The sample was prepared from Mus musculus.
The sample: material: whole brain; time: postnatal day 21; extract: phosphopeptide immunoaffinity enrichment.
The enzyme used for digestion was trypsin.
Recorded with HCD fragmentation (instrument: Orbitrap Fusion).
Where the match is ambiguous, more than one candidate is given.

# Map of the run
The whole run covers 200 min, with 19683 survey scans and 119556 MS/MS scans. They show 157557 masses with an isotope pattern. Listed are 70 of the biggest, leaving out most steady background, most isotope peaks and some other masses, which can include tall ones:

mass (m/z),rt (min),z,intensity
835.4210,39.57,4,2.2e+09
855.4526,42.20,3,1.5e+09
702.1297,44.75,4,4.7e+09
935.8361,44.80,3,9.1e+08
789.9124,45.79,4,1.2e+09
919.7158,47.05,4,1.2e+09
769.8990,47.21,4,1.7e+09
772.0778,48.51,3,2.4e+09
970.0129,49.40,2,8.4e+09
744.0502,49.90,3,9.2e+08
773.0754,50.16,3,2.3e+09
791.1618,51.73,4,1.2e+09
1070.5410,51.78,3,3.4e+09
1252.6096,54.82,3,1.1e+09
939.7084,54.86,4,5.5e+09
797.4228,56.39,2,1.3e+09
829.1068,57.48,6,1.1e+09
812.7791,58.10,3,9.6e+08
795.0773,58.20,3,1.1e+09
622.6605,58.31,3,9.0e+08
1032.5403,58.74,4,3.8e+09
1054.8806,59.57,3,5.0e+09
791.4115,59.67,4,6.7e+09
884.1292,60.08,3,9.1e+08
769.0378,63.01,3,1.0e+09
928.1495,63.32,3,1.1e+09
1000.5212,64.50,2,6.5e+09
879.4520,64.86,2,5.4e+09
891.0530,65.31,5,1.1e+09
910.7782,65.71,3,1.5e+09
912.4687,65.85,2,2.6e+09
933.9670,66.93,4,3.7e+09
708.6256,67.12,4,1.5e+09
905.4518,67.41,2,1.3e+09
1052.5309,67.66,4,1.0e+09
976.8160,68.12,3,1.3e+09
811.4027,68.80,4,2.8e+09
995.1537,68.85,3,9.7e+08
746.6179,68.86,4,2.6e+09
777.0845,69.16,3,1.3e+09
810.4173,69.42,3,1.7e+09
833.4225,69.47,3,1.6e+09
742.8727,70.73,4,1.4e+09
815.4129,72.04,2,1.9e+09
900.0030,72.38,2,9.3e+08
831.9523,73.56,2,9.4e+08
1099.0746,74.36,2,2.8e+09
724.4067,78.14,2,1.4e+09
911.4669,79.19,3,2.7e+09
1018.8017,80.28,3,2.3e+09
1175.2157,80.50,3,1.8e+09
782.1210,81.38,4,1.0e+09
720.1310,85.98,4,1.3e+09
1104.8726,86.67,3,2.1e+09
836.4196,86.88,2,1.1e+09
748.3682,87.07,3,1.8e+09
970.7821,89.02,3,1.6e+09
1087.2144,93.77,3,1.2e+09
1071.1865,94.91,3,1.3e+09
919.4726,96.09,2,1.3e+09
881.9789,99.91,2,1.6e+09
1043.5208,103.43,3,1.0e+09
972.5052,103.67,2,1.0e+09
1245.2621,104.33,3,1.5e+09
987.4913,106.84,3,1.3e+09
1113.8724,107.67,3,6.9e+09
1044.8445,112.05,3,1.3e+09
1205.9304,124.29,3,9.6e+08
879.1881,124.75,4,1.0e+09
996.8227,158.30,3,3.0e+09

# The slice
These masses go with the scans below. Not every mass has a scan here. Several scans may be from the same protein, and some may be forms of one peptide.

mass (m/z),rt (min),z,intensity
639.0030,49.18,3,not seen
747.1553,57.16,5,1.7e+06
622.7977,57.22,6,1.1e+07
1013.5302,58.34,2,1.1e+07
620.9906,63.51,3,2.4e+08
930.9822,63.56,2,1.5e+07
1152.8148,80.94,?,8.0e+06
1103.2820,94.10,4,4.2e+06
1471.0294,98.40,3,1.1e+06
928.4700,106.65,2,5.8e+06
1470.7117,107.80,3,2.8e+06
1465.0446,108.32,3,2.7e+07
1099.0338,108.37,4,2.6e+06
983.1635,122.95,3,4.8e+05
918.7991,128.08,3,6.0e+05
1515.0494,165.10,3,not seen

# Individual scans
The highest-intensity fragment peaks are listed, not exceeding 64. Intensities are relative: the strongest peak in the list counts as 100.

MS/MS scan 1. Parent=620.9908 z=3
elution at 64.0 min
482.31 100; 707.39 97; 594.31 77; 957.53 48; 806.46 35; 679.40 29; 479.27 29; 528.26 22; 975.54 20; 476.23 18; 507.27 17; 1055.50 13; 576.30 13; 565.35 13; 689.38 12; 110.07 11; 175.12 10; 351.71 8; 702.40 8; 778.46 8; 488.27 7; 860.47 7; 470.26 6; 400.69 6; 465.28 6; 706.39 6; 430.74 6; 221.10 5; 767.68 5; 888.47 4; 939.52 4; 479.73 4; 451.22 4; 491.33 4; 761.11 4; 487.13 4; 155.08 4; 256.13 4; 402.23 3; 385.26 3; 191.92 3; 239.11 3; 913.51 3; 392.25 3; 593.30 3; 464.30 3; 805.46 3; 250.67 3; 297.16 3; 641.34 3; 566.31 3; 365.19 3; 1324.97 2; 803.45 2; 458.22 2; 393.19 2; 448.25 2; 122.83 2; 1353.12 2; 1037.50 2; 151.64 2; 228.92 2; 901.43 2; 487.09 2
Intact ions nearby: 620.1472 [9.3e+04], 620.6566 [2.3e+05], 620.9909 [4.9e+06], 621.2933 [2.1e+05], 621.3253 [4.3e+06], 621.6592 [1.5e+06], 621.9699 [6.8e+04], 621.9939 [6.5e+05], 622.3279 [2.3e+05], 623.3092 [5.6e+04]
Peak annotations: {"y4+": 482.31, "b4+": 707.39, "b3+": 594.31, "y9-H3PO4+": 957.53, "b5+": 806.46, "a4+": 679.40, "y9-H3PO4++": 479.27, "y9++": 528.26, "b2+": 507.27, "y9+": 1055.50, "b3-H2O+": 576.30, "y5-H3PO4+": 565.35, "b4-H2O+": 689.38, "H immonium": 110.07, "y1+": 175.12, "y6-H3PO4++": 351.71, "y6-H3PO4+": 702.40, "a5+": 778.46, "y8-H3PO4+": 860.47, "y6++": 400.69, "y4-NH3+": 465.28, "y8-H3PO4++": 430.74, "internal TH-H2O": 221.10, "y8++": 479.73, "y7++": 451.22, "internal PG": 155.08, "internal PGT": 256.13, "y7-H3PO4++": 402.23, "y3+": 385.26, "internal TH": 239.11, "b1+": 392.25, "y4-H2O+": 464.30, "b10-H3PO4++": 641.34, "a3+": 566.31, "y7-H3PO4+": 803.45, "internal PGTH": 393.19, "y9-H2O+": 1037.50, "y7+": 901.43}
Top hit: [TMTpro]-SDSLVPGTHT[Phospho]PPIR (99%)
Protein: Phosphatase and actin regulator 1 (Phactr1, Q2M3X8)

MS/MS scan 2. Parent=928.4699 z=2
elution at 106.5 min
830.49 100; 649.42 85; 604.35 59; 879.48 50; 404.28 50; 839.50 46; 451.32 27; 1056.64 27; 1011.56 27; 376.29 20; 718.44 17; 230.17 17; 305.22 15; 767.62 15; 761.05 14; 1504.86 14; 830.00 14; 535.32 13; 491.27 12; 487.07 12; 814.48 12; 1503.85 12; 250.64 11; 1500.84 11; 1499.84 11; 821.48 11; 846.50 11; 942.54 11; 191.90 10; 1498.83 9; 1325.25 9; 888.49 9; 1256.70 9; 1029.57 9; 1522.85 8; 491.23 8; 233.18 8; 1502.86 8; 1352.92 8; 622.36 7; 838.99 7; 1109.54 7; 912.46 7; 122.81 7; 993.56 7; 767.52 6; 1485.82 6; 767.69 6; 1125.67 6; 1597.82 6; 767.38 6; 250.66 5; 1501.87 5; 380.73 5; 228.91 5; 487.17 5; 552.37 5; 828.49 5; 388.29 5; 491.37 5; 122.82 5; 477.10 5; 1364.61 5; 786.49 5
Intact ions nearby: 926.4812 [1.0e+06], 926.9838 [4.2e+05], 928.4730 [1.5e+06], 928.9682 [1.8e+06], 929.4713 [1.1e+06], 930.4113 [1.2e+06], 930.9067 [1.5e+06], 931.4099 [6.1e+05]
Peak annotations: {"y3+": 649.42, "b3-H3PO4+": 604.35, "prec-H3PO4++": 879.48, "b1+": 404.28, "y1+": 451.32, "y7-H3PO4+": 1056.64, "a1+": 376.29, "y4-H3PO4+": 718.44, "tag ion": 305.22, "b2+": 535.32, "b5-H3PO4+": 814.48, "y5-H3PO4+": 846.50, "b6-H3PO4+": 942.54, "b7-H3PO4+": 1109.54, "b5+": 912.46, "y2+": 552.37}
Top hit: [TMTpro]-VMS[Phospho]PLQS[Phospho]PTK[TMTpro] (99%)
Protein: Pleckstrin homology domain-containing family A member 7 (Plekha7, Q3UIL6)

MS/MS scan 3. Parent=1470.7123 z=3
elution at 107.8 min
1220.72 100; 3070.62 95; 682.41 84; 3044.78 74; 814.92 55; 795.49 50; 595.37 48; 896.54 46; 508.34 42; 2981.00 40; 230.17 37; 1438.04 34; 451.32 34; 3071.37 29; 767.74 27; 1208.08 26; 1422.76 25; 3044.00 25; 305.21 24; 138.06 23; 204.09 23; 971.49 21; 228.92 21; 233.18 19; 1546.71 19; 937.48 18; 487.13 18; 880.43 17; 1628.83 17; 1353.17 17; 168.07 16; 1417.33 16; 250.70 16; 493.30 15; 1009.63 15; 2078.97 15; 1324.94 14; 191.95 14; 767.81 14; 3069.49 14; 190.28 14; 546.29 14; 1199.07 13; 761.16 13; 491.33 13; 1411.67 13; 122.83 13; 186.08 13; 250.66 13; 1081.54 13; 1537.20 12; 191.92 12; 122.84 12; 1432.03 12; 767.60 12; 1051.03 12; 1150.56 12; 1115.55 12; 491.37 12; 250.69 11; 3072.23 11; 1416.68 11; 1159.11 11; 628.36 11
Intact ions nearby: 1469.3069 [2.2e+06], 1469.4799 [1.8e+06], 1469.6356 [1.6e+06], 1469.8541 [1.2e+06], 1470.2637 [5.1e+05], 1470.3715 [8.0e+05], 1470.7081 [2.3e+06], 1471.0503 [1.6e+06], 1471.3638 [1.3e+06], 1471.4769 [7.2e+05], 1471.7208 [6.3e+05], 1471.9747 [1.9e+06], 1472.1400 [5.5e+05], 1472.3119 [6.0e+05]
Peak annotations: {"y9+": 1220.72, "y4+": 682.41, "b9++": 814.92, "y5+": 795.49, "y3+": 595.37, "y6+": 896.54, "y2+": 508.34, "y1+": 451.32, "tag ion": 305.21, "b9+": 1628.83, "b2+": 493.30, "y7+": 1009.63, "b6++": 628.36}
Top hit: [TMTpro]-STSENK[TMTpro]EEDM[Oxidation]LS[Phospho]GTEADAGC[Carbamidomethyl]GLSDPNLTLSSGK[TMTpro] picked at isotope +1 (55%) / [TMTpro]-STSENK[TMTpro]EEDM[Oxidation]LSGT[Phospho]EADAGC[Carbamidomethyl]GLSDPNLTLSSGK[TMTpro] picked at isotope +1 (25%) / [TMTpro]-STSENK[TMTpro]EEDM[Oxidation]LSGTEADAGC[Carbamidomethyl]GLS[Phospho]DPNLTLSSGK[TMTpro] picked at isotope +1 (5%)
Localization is not certain.
Protein: Leucine-rich repeat-containing protein 47 (Lrrc47, Q505F5)

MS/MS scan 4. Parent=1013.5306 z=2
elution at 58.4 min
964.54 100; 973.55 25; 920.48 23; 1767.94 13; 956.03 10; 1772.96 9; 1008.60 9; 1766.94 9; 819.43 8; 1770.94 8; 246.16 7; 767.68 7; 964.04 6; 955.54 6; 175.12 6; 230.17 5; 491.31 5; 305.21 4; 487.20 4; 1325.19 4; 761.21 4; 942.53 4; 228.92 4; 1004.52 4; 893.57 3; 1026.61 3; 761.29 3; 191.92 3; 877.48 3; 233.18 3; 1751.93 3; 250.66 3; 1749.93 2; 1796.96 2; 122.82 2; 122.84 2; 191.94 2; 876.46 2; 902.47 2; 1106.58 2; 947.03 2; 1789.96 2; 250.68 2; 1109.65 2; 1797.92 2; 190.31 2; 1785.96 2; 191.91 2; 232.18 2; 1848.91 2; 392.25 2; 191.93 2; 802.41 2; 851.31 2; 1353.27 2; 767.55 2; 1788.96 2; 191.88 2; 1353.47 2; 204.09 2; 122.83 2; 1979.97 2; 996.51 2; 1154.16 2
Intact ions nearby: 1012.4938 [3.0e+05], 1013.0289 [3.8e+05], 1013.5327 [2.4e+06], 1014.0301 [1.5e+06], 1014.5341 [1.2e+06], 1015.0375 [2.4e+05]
Peak annotations: {"prec-H3PO4++": 964.54, "b3-H2O+": 973.55, "y8+": 920.48, "b4-H3PO4+": 1008.60, "y7+": 819.43, "y2+": 246.16, "y1+": 175.12, "tag ion": 305.21, "prec-H2O++": 1004.52, "b3-H3PO4+": 893.57, "y8-H2O+": 902.47, "b4+": 1106.58, "b5-H3PO4+": 1109.65, "b1+": 392.25, "y7-NH3+": 802.41}
Top hit: [TMTpro]-SK[TMTpro]S[Phospho]DTPYLAEAR (90%) / [TMTpro]-S[Phospho]K[TMTpro]SDTPYLAEAR (5%)
Localization is not certain.
Protein: Phosphatase and actin regulator 1 (Phactr1, Q2M3X8)

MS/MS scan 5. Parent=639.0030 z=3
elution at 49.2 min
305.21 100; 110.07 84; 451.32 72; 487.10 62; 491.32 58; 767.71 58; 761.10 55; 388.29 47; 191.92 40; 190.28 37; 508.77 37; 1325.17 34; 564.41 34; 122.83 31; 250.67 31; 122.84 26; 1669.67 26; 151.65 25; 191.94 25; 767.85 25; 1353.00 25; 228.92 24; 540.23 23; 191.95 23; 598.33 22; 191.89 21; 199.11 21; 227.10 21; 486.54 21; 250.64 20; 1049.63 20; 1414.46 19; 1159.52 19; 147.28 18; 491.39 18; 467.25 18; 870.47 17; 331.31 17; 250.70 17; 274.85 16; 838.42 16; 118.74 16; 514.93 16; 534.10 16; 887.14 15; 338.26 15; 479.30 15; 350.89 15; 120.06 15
Peak annotations: no ion series assigned
Top hit: unidentified

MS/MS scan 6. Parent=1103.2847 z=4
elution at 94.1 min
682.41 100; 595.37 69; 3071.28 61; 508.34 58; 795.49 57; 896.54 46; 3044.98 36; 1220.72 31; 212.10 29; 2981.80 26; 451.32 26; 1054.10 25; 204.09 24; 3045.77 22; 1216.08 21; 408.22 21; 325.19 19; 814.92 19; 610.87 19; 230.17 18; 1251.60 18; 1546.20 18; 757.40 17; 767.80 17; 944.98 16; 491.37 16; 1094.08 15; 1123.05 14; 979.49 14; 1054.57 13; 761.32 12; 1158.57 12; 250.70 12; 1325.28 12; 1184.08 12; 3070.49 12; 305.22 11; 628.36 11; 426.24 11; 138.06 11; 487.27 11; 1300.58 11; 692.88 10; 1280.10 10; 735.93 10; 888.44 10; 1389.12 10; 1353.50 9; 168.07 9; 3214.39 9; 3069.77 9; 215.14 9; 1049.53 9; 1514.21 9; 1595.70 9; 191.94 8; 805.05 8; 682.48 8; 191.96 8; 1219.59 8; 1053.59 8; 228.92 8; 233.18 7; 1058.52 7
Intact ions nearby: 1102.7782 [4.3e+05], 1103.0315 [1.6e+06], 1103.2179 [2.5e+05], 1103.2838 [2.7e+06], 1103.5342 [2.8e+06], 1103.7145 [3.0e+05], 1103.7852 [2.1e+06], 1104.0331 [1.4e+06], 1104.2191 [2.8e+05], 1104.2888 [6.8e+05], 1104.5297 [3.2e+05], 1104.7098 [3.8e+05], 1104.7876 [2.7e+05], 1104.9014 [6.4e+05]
Peak annotations: {"y4+": 682.41, "y3+": 595.37, "y2+": 508.34, "y5+": 795.49, "y6+": 896.54, "y9+": 1220.72, "internal PN": 212.10, "y1+": 451.32, "b17-H3PO4++": 1216.08, "internal PNL": 325.19, "b9++": 814.92, "y9++": 610.87, "b18-H3PO4++": 1251.60, "b24-H3PO4++": 1546.20, "b8++": 757.40, "b11++": 944.98, "b15-H3PO4++": 1123.05, "b12-H3PO4++": 979.49, "b16-H3PO4++": 1158.57, "tag ion": 305.22, "b6++": 628.36, "internal PNLT": 426.24, "b18++": 1300.58, "b7++": 692.88, "b19-H3PO4++": 1280.10, "b10++": 888.44, "internal LT": 215.14, "b14-H3PO4++": 1058.52}
Top hit: [TMTpro]-STSENK[TMTpro]EEDM[Oxidation]LS[Phospho]GTEADAGC[Carbamidomethyl]GLSDPNLTLSSGK[TMTpro] picked at isotope +1 (90%) / [TMTpro]-STSENK[TMTpro]EEDM[Oxidation]LSGT[Phospho]EADAGC[Carbamidomethyl]GLSDPNLTLSSGK[TMTpro] picked at isotope +1 (5%)
Localization is not certain.
Protein: Leucine-rich repeat-containing protein 47 (Lrrc47, Q505F5)

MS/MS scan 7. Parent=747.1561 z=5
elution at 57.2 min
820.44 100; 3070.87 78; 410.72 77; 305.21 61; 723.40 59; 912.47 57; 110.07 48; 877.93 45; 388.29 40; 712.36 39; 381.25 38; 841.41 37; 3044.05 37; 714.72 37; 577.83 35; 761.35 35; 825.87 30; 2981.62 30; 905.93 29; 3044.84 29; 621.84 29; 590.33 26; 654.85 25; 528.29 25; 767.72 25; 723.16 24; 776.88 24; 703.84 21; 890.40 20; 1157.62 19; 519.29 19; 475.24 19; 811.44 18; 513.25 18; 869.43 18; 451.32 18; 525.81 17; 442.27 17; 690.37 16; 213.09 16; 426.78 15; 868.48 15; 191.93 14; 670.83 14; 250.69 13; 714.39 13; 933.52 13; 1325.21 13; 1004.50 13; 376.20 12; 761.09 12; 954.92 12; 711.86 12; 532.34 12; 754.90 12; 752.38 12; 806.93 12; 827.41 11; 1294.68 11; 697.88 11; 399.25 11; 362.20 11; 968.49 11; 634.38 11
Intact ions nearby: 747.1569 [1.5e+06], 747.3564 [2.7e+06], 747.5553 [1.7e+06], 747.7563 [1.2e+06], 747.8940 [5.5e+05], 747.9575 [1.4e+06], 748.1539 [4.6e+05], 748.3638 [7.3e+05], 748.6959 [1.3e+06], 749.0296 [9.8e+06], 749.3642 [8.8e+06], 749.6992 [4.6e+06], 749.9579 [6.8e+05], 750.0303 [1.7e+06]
Peak annotations: {"y7+": 820.44, "y7++": 410.72, "tag ion": 305.21, "y6+": 723.40, "y16++": 912.47, "H immonium": 110.07, "b7-H3PO4++": 712.36, "b9-H3PO4++": 841.41, "b7++": 761.35, "b8++": 825.87, "b10-H3PO4++": 905.93, "b5-H3PO4++": 590.33, "b6-H3PO4++": 654.85, "b8-H3PO4++": 776.88, "b6++": 703.84, "b9++": 890.40, "y10+": 1157.62, "internal HSHL": 475.24, "y4+": 513.25, "b4-H3PO4++": 525.81, "internal PD": 213.09, "b2++": 426.78, "y8+": 933.52, "y3+": 376.20, "b10++": 954.92, "y11+": 1294.68, "y6++": 362.20}
Top hit: [TMTpro]-K[TMTpro]DES[Phospho]EEDEEEPDFAVHSHLPPLHSNR (99%)
Protein: Protein FAM163B (Fam163b, Q8BUM6)

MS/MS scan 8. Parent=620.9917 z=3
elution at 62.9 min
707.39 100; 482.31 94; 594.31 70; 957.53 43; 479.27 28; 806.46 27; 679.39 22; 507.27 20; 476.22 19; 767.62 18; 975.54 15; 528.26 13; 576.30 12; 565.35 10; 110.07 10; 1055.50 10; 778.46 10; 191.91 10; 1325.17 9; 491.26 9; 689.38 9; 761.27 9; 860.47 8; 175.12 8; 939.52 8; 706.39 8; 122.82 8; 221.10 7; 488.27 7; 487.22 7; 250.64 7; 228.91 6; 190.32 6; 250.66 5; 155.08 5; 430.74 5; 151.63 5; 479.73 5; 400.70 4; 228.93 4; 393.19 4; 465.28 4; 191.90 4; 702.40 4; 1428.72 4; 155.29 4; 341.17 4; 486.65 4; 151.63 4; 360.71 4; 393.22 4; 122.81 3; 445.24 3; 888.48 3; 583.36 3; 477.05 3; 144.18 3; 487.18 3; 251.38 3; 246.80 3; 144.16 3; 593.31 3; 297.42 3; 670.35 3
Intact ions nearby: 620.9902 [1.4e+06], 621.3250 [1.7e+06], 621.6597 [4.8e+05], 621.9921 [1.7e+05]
Same precursor as scan 1. A modification may sit on another residue here, which would move the fragments between the two sites. Recurring here: that scan's b3+, b4+, b5+, y1+, y4+, y8++, y9+ and y9++.
Peak annotations: {"b4+": 707.39, "y4+": 482.31, "b3+": 594.31, "y9-H3PO4+": 957.53, "y9-H3PO4++": 479.27, "b5+": 806.46, "a4+": 679.39, "b2+": 507.27, "y9++": 528.26, "b3-H2O+": 576.30, "y5-H2O+": 565.35, "H immonium": 110.07, "y9+": 1055.50, "a5+": 778.46, "b4-H2O+": 689.38, "y8-H3PO4+": 860.47, "y1+": 175.12, "internal PG": 155.08, "y8-H3PO4++": 430.74, "y8++": 479.73, "y4-NH3+": 465.28, "y6-H2O+": 702.40, "y6++": 360.71, "y5+": 583.36}
Top hit: [TMTpro]-SDSLVPGT[Phospho]HTPPIR (55%) / [TMTpro]-SDSLVPGTHT[Phospho]PPIR (40%)
Localization is not certain.
Protein: Phosphatase and actin regulator 1 (Phactr1, Q2M3X8)

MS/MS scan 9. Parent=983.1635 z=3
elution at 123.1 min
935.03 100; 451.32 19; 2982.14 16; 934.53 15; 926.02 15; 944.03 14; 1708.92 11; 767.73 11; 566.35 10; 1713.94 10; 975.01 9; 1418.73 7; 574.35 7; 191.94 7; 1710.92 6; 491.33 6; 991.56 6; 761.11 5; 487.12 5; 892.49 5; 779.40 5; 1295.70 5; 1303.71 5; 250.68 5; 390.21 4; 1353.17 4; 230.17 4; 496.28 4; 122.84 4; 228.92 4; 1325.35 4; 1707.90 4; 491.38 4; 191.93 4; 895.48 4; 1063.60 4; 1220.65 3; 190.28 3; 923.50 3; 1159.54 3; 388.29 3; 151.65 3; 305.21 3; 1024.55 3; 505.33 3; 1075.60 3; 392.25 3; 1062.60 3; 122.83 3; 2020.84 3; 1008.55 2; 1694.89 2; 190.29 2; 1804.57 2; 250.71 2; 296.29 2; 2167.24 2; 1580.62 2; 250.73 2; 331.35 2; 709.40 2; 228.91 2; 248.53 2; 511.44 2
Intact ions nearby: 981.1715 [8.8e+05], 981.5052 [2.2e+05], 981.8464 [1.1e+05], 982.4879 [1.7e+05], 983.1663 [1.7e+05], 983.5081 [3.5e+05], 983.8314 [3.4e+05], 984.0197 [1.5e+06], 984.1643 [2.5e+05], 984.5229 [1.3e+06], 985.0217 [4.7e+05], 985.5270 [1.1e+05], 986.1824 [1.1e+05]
Peak annotations: {"b6+": 991.56, "b5+": 892.49, "b4+": 779.40, "y8+": 895.48, "y11+": 1220.65, "tag ion": 305.21, "b7+": 1062.60, "y9+": 1008.55}
Top hit: [TMTpro]-TC[Carbamidomethyl]NVLVALEQQS[Phospho]PDIAQGVHLDR (90%)
Protein: S-adenosylmethionine synthase isoform type-2 (Mat2a, Q3THS6)

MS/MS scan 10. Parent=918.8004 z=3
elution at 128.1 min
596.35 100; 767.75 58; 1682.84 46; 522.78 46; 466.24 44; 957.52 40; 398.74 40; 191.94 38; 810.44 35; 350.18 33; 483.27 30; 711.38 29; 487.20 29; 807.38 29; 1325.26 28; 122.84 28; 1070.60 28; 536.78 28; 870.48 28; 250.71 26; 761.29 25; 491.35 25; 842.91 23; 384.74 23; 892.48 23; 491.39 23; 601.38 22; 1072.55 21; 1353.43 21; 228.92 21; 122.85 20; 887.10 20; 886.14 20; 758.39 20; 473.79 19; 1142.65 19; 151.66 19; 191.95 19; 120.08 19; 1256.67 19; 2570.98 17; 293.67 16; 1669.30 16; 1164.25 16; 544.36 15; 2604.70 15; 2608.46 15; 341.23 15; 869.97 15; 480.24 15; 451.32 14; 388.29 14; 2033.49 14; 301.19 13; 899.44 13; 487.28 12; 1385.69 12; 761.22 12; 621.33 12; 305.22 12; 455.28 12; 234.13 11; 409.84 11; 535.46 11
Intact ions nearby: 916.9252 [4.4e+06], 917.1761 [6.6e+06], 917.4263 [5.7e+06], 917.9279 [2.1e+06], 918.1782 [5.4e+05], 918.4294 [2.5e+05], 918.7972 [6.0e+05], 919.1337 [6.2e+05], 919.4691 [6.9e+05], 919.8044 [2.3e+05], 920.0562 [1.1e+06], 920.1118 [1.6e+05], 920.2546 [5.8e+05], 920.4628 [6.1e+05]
Peak annotations: {"y6+": 596.35, "y16+": 1682.84, "y5-NH3+": 466.24, "y9+": 957.52, "y8+": 810.44, "b3++": 350.18, "y5+": 483.27, "y7+": 711.38, "b11++": 807.38, "y10+": 1070.60, "b6++": 536.78, "b12++": 842.91, "b3-H3PO4+": 601.38, "b6+": 1072.55, "prec-H3PO4+++": 886.14, "b11-H3PO4++": 758.39, "F immonium": 120.08, "y12+": 1256.67, "b5++": 480.24, "b3-H3PO4++": 301.19, "b13++": 899.44, "y13+": 1385.69, "tag ion": 305.22}
Top hit: [TMTpro]-ARS[Phospho]PYLPAEEDALFVDLPGGPR (98%)
Protein: Pleckstrin homology domain-containing family A member 7 (Plekha7, Q3UIL6)

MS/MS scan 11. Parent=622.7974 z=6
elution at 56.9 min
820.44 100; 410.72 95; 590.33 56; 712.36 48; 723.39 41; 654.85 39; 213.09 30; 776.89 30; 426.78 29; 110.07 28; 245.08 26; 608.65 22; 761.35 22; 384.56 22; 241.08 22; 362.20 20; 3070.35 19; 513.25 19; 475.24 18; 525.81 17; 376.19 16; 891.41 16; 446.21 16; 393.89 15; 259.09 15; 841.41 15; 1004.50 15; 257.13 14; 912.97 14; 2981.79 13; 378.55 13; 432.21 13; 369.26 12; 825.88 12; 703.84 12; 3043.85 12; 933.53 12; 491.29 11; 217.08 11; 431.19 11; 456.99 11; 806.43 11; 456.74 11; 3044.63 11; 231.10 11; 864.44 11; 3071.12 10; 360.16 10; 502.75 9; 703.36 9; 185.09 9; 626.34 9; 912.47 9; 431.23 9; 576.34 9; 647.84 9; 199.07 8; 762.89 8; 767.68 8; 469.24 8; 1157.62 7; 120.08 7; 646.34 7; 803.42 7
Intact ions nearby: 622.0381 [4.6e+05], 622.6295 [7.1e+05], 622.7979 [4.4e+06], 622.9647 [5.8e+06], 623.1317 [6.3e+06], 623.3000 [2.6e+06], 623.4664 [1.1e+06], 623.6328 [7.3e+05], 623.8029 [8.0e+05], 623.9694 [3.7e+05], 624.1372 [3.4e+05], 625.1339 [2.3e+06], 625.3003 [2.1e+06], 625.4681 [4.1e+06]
The same neutral mass as scan 7, at another charge and at about the same time. Shared peaks include that scan's y4+, y6+, y6++, y7+, y7++, y8+, y10+ and y16++.
Peak annotations: {"y7+": 820.44, "y7++": 410.72, "b5-H3PO4++": 590.33, "b7-H3PO4++": 712.36, "y6+": 723.39, "b6-H3PO4++": 654.85, "internal PD": 213.09, "b8-H3PO4++": 776.89, "b2++": 426.78, "H immonium": 110.07, "internal DE": 245.08, "y16+++": 608.65, "b7++": 761.35, "internal EE-H2O": 241.08, "y6++": 362.20, "y4+": 513.25, "internal HSHL": 475.24, "b4-H3PO4++": 525.81, "y3+": 376.19, "internal EE": 259.09, "b9-H3PO4++": 841.41, "y4++": 257.13, "y16++ isotope": 912.97, "b1++": 369.26, "b8++": 825.88, "b6++": 703.84, "y8+": 933.53, "b3++": 491.29, "internal DE-CO": 217.08, "internal PDFA": 431.19, "y14++": 806.43, "internal EE-CO": 231.10, "internal PDF": 360.16, "internal PD-CO": 185.09, "y5+": 626.34, "y16++": 912.47, "y11++": 647.84, "y10+": 1157.62, "F immonium": 120.08, "y7-NH3+": 803.42}
Top hit: [TMTpro]-K[TMTpro]DES[Phospho]EEDEEEPDFAVHSHLPPLHSNR (99%)
Protein: Protein FAM163B (Fam163b, Q8BUM6)

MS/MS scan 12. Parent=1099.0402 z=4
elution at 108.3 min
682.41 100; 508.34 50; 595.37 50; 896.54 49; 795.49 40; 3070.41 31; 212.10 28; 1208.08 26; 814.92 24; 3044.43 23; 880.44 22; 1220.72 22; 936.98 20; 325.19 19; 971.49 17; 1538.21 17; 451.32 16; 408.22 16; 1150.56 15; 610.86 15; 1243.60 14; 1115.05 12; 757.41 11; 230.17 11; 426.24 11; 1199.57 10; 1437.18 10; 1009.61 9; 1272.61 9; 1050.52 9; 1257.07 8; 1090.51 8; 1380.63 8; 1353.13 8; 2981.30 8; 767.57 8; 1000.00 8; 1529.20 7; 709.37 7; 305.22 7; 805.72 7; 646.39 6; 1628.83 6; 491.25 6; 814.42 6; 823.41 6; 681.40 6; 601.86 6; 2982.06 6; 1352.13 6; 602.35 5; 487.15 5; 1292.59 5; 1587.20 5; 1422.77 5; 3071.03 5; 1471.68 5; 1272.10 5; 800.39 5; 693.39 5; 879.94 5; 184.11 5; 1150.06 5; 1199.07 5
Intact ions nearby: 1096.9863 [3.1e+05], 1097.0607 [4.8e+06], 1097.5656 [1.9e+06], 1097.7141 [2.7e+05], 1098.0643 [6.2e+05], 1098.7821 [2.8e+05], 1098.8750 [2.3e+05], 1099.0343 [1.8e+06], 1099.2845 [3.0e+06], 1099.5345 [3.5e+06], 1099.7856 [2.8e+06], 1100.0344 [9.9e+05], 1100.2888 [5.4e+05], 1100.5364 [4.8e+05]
Peak annotations: {"y4+": 682.41, "y2+": 508.34, "y3+": 595.37, "y6+": 896.54, "y5+": 795.49, "internal PN": 212.10, "b17-H3PO4++": 1208.08, "b9++": 814.92, "b10++": 880.44, "y9+": 1220.72, "b11++": 936.98, "internal PNL": 325.19, "b12-H3PO4++": 971.49, "b24-H3PO4++": 1538.21, "y1+": 451.32, "b16-H3PO4++": 1150.56, "y9++": 610.86, "b18-H3PO4++": 1243.60, "b15-H3PO4++": 1115.05, "b8++": 757.41, "internal PNLT": 426.24, "b22-H3PO4++": 1437.18, "y7+": 1009.61, "b19-H3PO4++ isotope": 1272.61, "b14-H3PO4++": 1050.52, "b17++": 1257.07, "b14-H2O++": 1090.51, "b21-H3PO4++": 1380.63, "b13-H3PO4++": 1000.00, "b4+": 709.37, "tag ion": 305.22, "b9+": 1628.83, "b5+": 823.41, "y9-H2O++": 601.86, "b20-H3PO4++": 1352.13, "y9-NH3++": 602.35, "b18++": 1292.59, "b24++": 1587.20, "y11+": 1422.77, "b19-H3PO4++": 1272.10, "internal PN-CO": 184.11}
Top hit: [TMTpro]-STSENK[TMTpro]EEDMLS[Phospho]GTEADAGC[Carbamidomethyl]GLSDPNLTLSSGK[TMTpro] (90%)
Protein: Leucine-rich repeat-containing protein 47 (Lrrc47, Q505F5)

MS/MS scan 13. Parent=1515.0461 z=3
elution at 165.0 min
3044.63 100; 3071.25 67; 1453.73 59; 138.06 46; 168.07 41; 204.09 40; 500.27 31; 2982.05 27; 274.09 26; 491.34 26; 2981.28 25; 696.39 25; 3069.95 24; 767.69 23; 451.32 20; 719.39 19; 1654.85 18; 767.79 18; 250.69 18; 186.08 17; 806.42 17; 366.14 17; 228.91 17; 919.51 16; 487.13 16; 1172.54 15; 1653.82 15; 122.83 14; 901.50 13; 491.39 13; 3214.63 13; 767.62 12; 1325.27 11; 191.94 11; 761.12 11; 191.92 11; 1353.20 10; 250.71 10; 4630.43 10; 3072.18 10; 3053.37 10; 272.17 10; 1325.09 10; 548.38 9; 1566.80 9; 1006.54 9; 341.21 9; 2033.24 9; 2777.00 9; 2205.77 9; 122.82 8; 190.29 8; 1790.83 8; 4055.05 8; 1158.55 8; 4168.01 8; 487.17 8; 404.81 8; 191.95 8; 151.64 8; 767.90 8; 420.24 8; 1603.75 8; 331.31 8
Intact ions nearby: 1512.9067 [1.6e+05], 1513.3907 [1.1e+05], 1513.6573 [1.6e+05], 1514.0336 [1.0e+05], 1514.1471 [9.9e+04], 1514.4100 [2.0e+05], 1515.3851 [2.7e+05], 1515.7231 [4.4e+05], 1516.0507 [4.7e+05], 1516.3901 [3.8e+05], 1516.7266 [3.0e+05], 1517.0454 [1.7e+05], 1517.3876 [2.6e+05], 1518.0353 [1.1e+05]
Peak annotations: {"y13+": 1453.73, "y4+": 500.27, "y6+": 696.39, "b4+": 719.39, "b5+": 806.42, "b6+": 919.51, "y10+": 1172.54, "y15+": 1653.82, "b6-H2O+": 901.50, "y2+": 272.17, "y14+": 1566.80, "b7+": 1006.54, "b14-H3PO4+": 1790.83, "b1+": 420.24}
Top hit: [TMTpro]-DGELSISNEDDS[Phospho]LENGQSLSSSQLSLPALSEMEPVPMPR (65%) / [TMTpro]-DGELSIS[Phospho]NEDDSLENGQSLSSSQLSLPALSEMEPVPMPR (5%) / [TMTpro]-DGELSISNEDDSLENGQS[Phospho]LSSSQLSLPALSEMEPVPMPR (5%)
Localization is not certain.
Protein: Phosphatase and actin regulator 1 (Phactr1, Q2M3X8), if the peptide is right

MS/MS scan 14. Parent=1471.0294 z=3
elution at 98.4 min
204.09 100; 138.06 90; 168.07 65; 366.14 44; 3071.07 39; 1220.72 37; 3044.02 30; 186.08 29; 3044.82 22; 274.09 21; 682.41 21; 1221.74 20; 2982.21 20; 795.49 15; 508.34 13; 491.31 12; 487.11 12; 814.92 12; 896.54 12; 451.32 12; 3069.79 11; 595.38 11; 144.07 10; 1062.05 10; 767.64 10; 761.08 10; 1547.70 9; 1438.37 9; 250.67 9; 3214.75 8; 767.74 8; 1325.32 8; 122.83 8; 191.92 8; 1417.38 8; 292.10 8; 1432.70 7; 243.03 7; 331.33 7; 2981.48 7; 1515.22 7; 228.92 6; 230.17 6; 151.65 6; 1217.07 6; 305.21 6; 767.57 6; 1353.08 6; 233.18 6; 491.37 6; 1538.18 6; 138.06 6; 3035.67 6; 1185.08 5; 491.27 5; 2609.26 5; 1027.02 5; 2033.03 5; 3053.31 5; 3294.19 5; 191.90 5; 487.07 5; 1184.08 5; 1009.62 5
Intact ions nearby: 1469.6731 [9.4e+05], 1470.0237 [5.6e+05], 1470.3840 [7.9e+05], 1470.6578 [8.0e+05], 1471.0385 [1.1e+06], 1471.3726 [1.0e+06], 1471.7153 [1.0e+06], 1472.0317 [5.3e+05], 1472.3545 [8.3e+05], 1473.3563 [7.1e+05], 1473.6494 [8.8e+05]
Peak annotations: {"y9+": 1220.72, "y4+": 682.41, "y5+": 795.49, "y2+": 508.34, "b9++": 814.92, "y6+": 896.54, "y1+": 451.32, "y3+": 595.38, "tag ion": 305.21, "y7+": 1009.62}
Top hit: [TMTpro]-STSENK[TMTpro]EEDM[Oxidation]LSGTEADAGC[Carbamidomethyl]GLS[Phospho]DPNLTLSSGK[TMTpro] picked at isotope +2 (40%) / [TMTpro]-STSENK[TMTpro]EEDM[Oxidation]LS[Phospho]GTEADAGC[Carbamidomethyl]GLSDPNLTLSSGK[TMTpro] picked at isotope +2 (25%) / [TMTpro]-STSENK[TMTpro]EEDM[Oxidation]LSGT[Phospho]EADAGC[Carbamidomethyl]GLSDPNLTLSSGK[TMTpro] picked at isotope +2 (15%)
Localization is not certain.
Protein: Leucine-rich repeat-containing protein 47 (Lrrc47, Q505F5), if the peptide is right

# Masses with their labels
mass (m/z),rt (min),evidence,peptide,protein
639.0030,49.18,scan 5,unknown,-
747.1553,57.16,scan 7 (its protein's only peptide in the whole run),[TMTpro]-K[TMTpro]DES[Phospho]EEDEEEPDFAVHSHLPPLHSNR,Fam163b (rests on one peptide)
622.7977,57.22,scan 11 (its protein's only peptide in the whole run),[TMTpro]-K[TMTpro]DES[Phospho]EEDEEEPDFAVHSHLPPLHSNR,Fam163b (rests on one peptide)
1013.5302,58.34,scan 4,[TMTpro]-SK[TMTpro]S[Phospho]DTPYLAEAR (site uncertain),Phactr1
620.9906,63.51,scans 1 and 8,[TMTpro]-SDSLVPGTHT[Phospho]PPIR,Phactr1
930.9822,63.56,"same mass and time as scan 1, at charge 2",[TMTpro]-SDSLVPGTHT[Phospho]PPIR,Phactr1
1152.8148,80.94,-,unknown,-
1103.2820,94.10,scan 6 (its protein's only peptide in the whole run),[TMTpro]-STSENK[TMTpro]EEDM[Oxidation]LS[Phospho]GTEADAGC[Carbamidomethyl]GLSDPNLTLSSGK[TMTpro] picked at isotope +1 (site uncertain),Lrrc47 (rests on one peptide)
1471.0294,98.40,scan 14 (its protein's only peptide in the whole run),[TMTpro]-STSENK[TMTpro]EEDM[Oxidation]LSGTEADAGC[Carbamidomethyl]GLS[Phospho]DPNLTLSSGK[TMTpro] picked at isotope +2 (only a guess),"Lrrc47, if the peptide is right (rests on one peptide)"
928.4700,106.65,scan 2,[TMTpro]-VMS[Phospho]PLQS[Phospho]PTK[TMTpro],Plekha7
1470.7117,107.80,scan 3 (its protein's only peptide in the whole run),[TMTpro]-STSENK[TMTpro]EEDM[Oxidation]LS[Phospho]GTEADAGC[Carbamidomethyl]GLSDPNLTLSSGK[TMTpro] picked at isotope +1 (site uncertain),Lrrc47 (rests on one peptide)
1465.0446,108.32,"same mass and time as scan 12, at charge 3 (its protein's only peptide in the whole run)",[TMTpro]-STSENK[TMTpro]EEDMLS[Phospho]GTEADAGC[Carbamidomethyl]GLSDPNLTLSSGK[TMTpro],Lrrc47 (rests on one peptide)
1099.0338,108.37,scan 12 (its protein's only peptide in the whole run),[TMTpro]-STSENK[TMTpro]EEDMLS[Phospho]GTEADAGC[Carbamidomethyl]GLSDPNLTLSSGK[TMTpro],Lrrc47 (rests on one peptide)
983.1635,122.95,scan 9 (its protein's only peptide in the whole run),[TMTpro]-TC[Carbamidomethyl]NVLVALEQQS[Phospho]PDIAQGVHLDR,Mat2a (rests on one peptide)
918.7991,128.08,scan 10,[TMTpro]-ARS[Phospho]PYLPAEEDALFVDLPGGPR,Plekha7
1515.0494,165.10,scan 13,[TMTpro]-DGELSISNEDDS[Phospho]LENGQSLSSSQLSLPALSEMEPVPMPR (uncertain),"Phactr1, if the peptide is right"

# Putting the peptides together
- Scans 1, 4 and 8: 2 peptides of Phosphatase and actin regulator 1 (Phactr1, Q2M3X8). These scans cover residues 65-76 and 95-108 of its 580 residues. Scan 13 may belong here too.
- Scans 2 and 10: 2 peptides of Pleckstrin homology domain-containing family A member 7 (Plekha7, Q3UIL6). These scans cover residues 360-381 and 898-907 of its 1118 residues.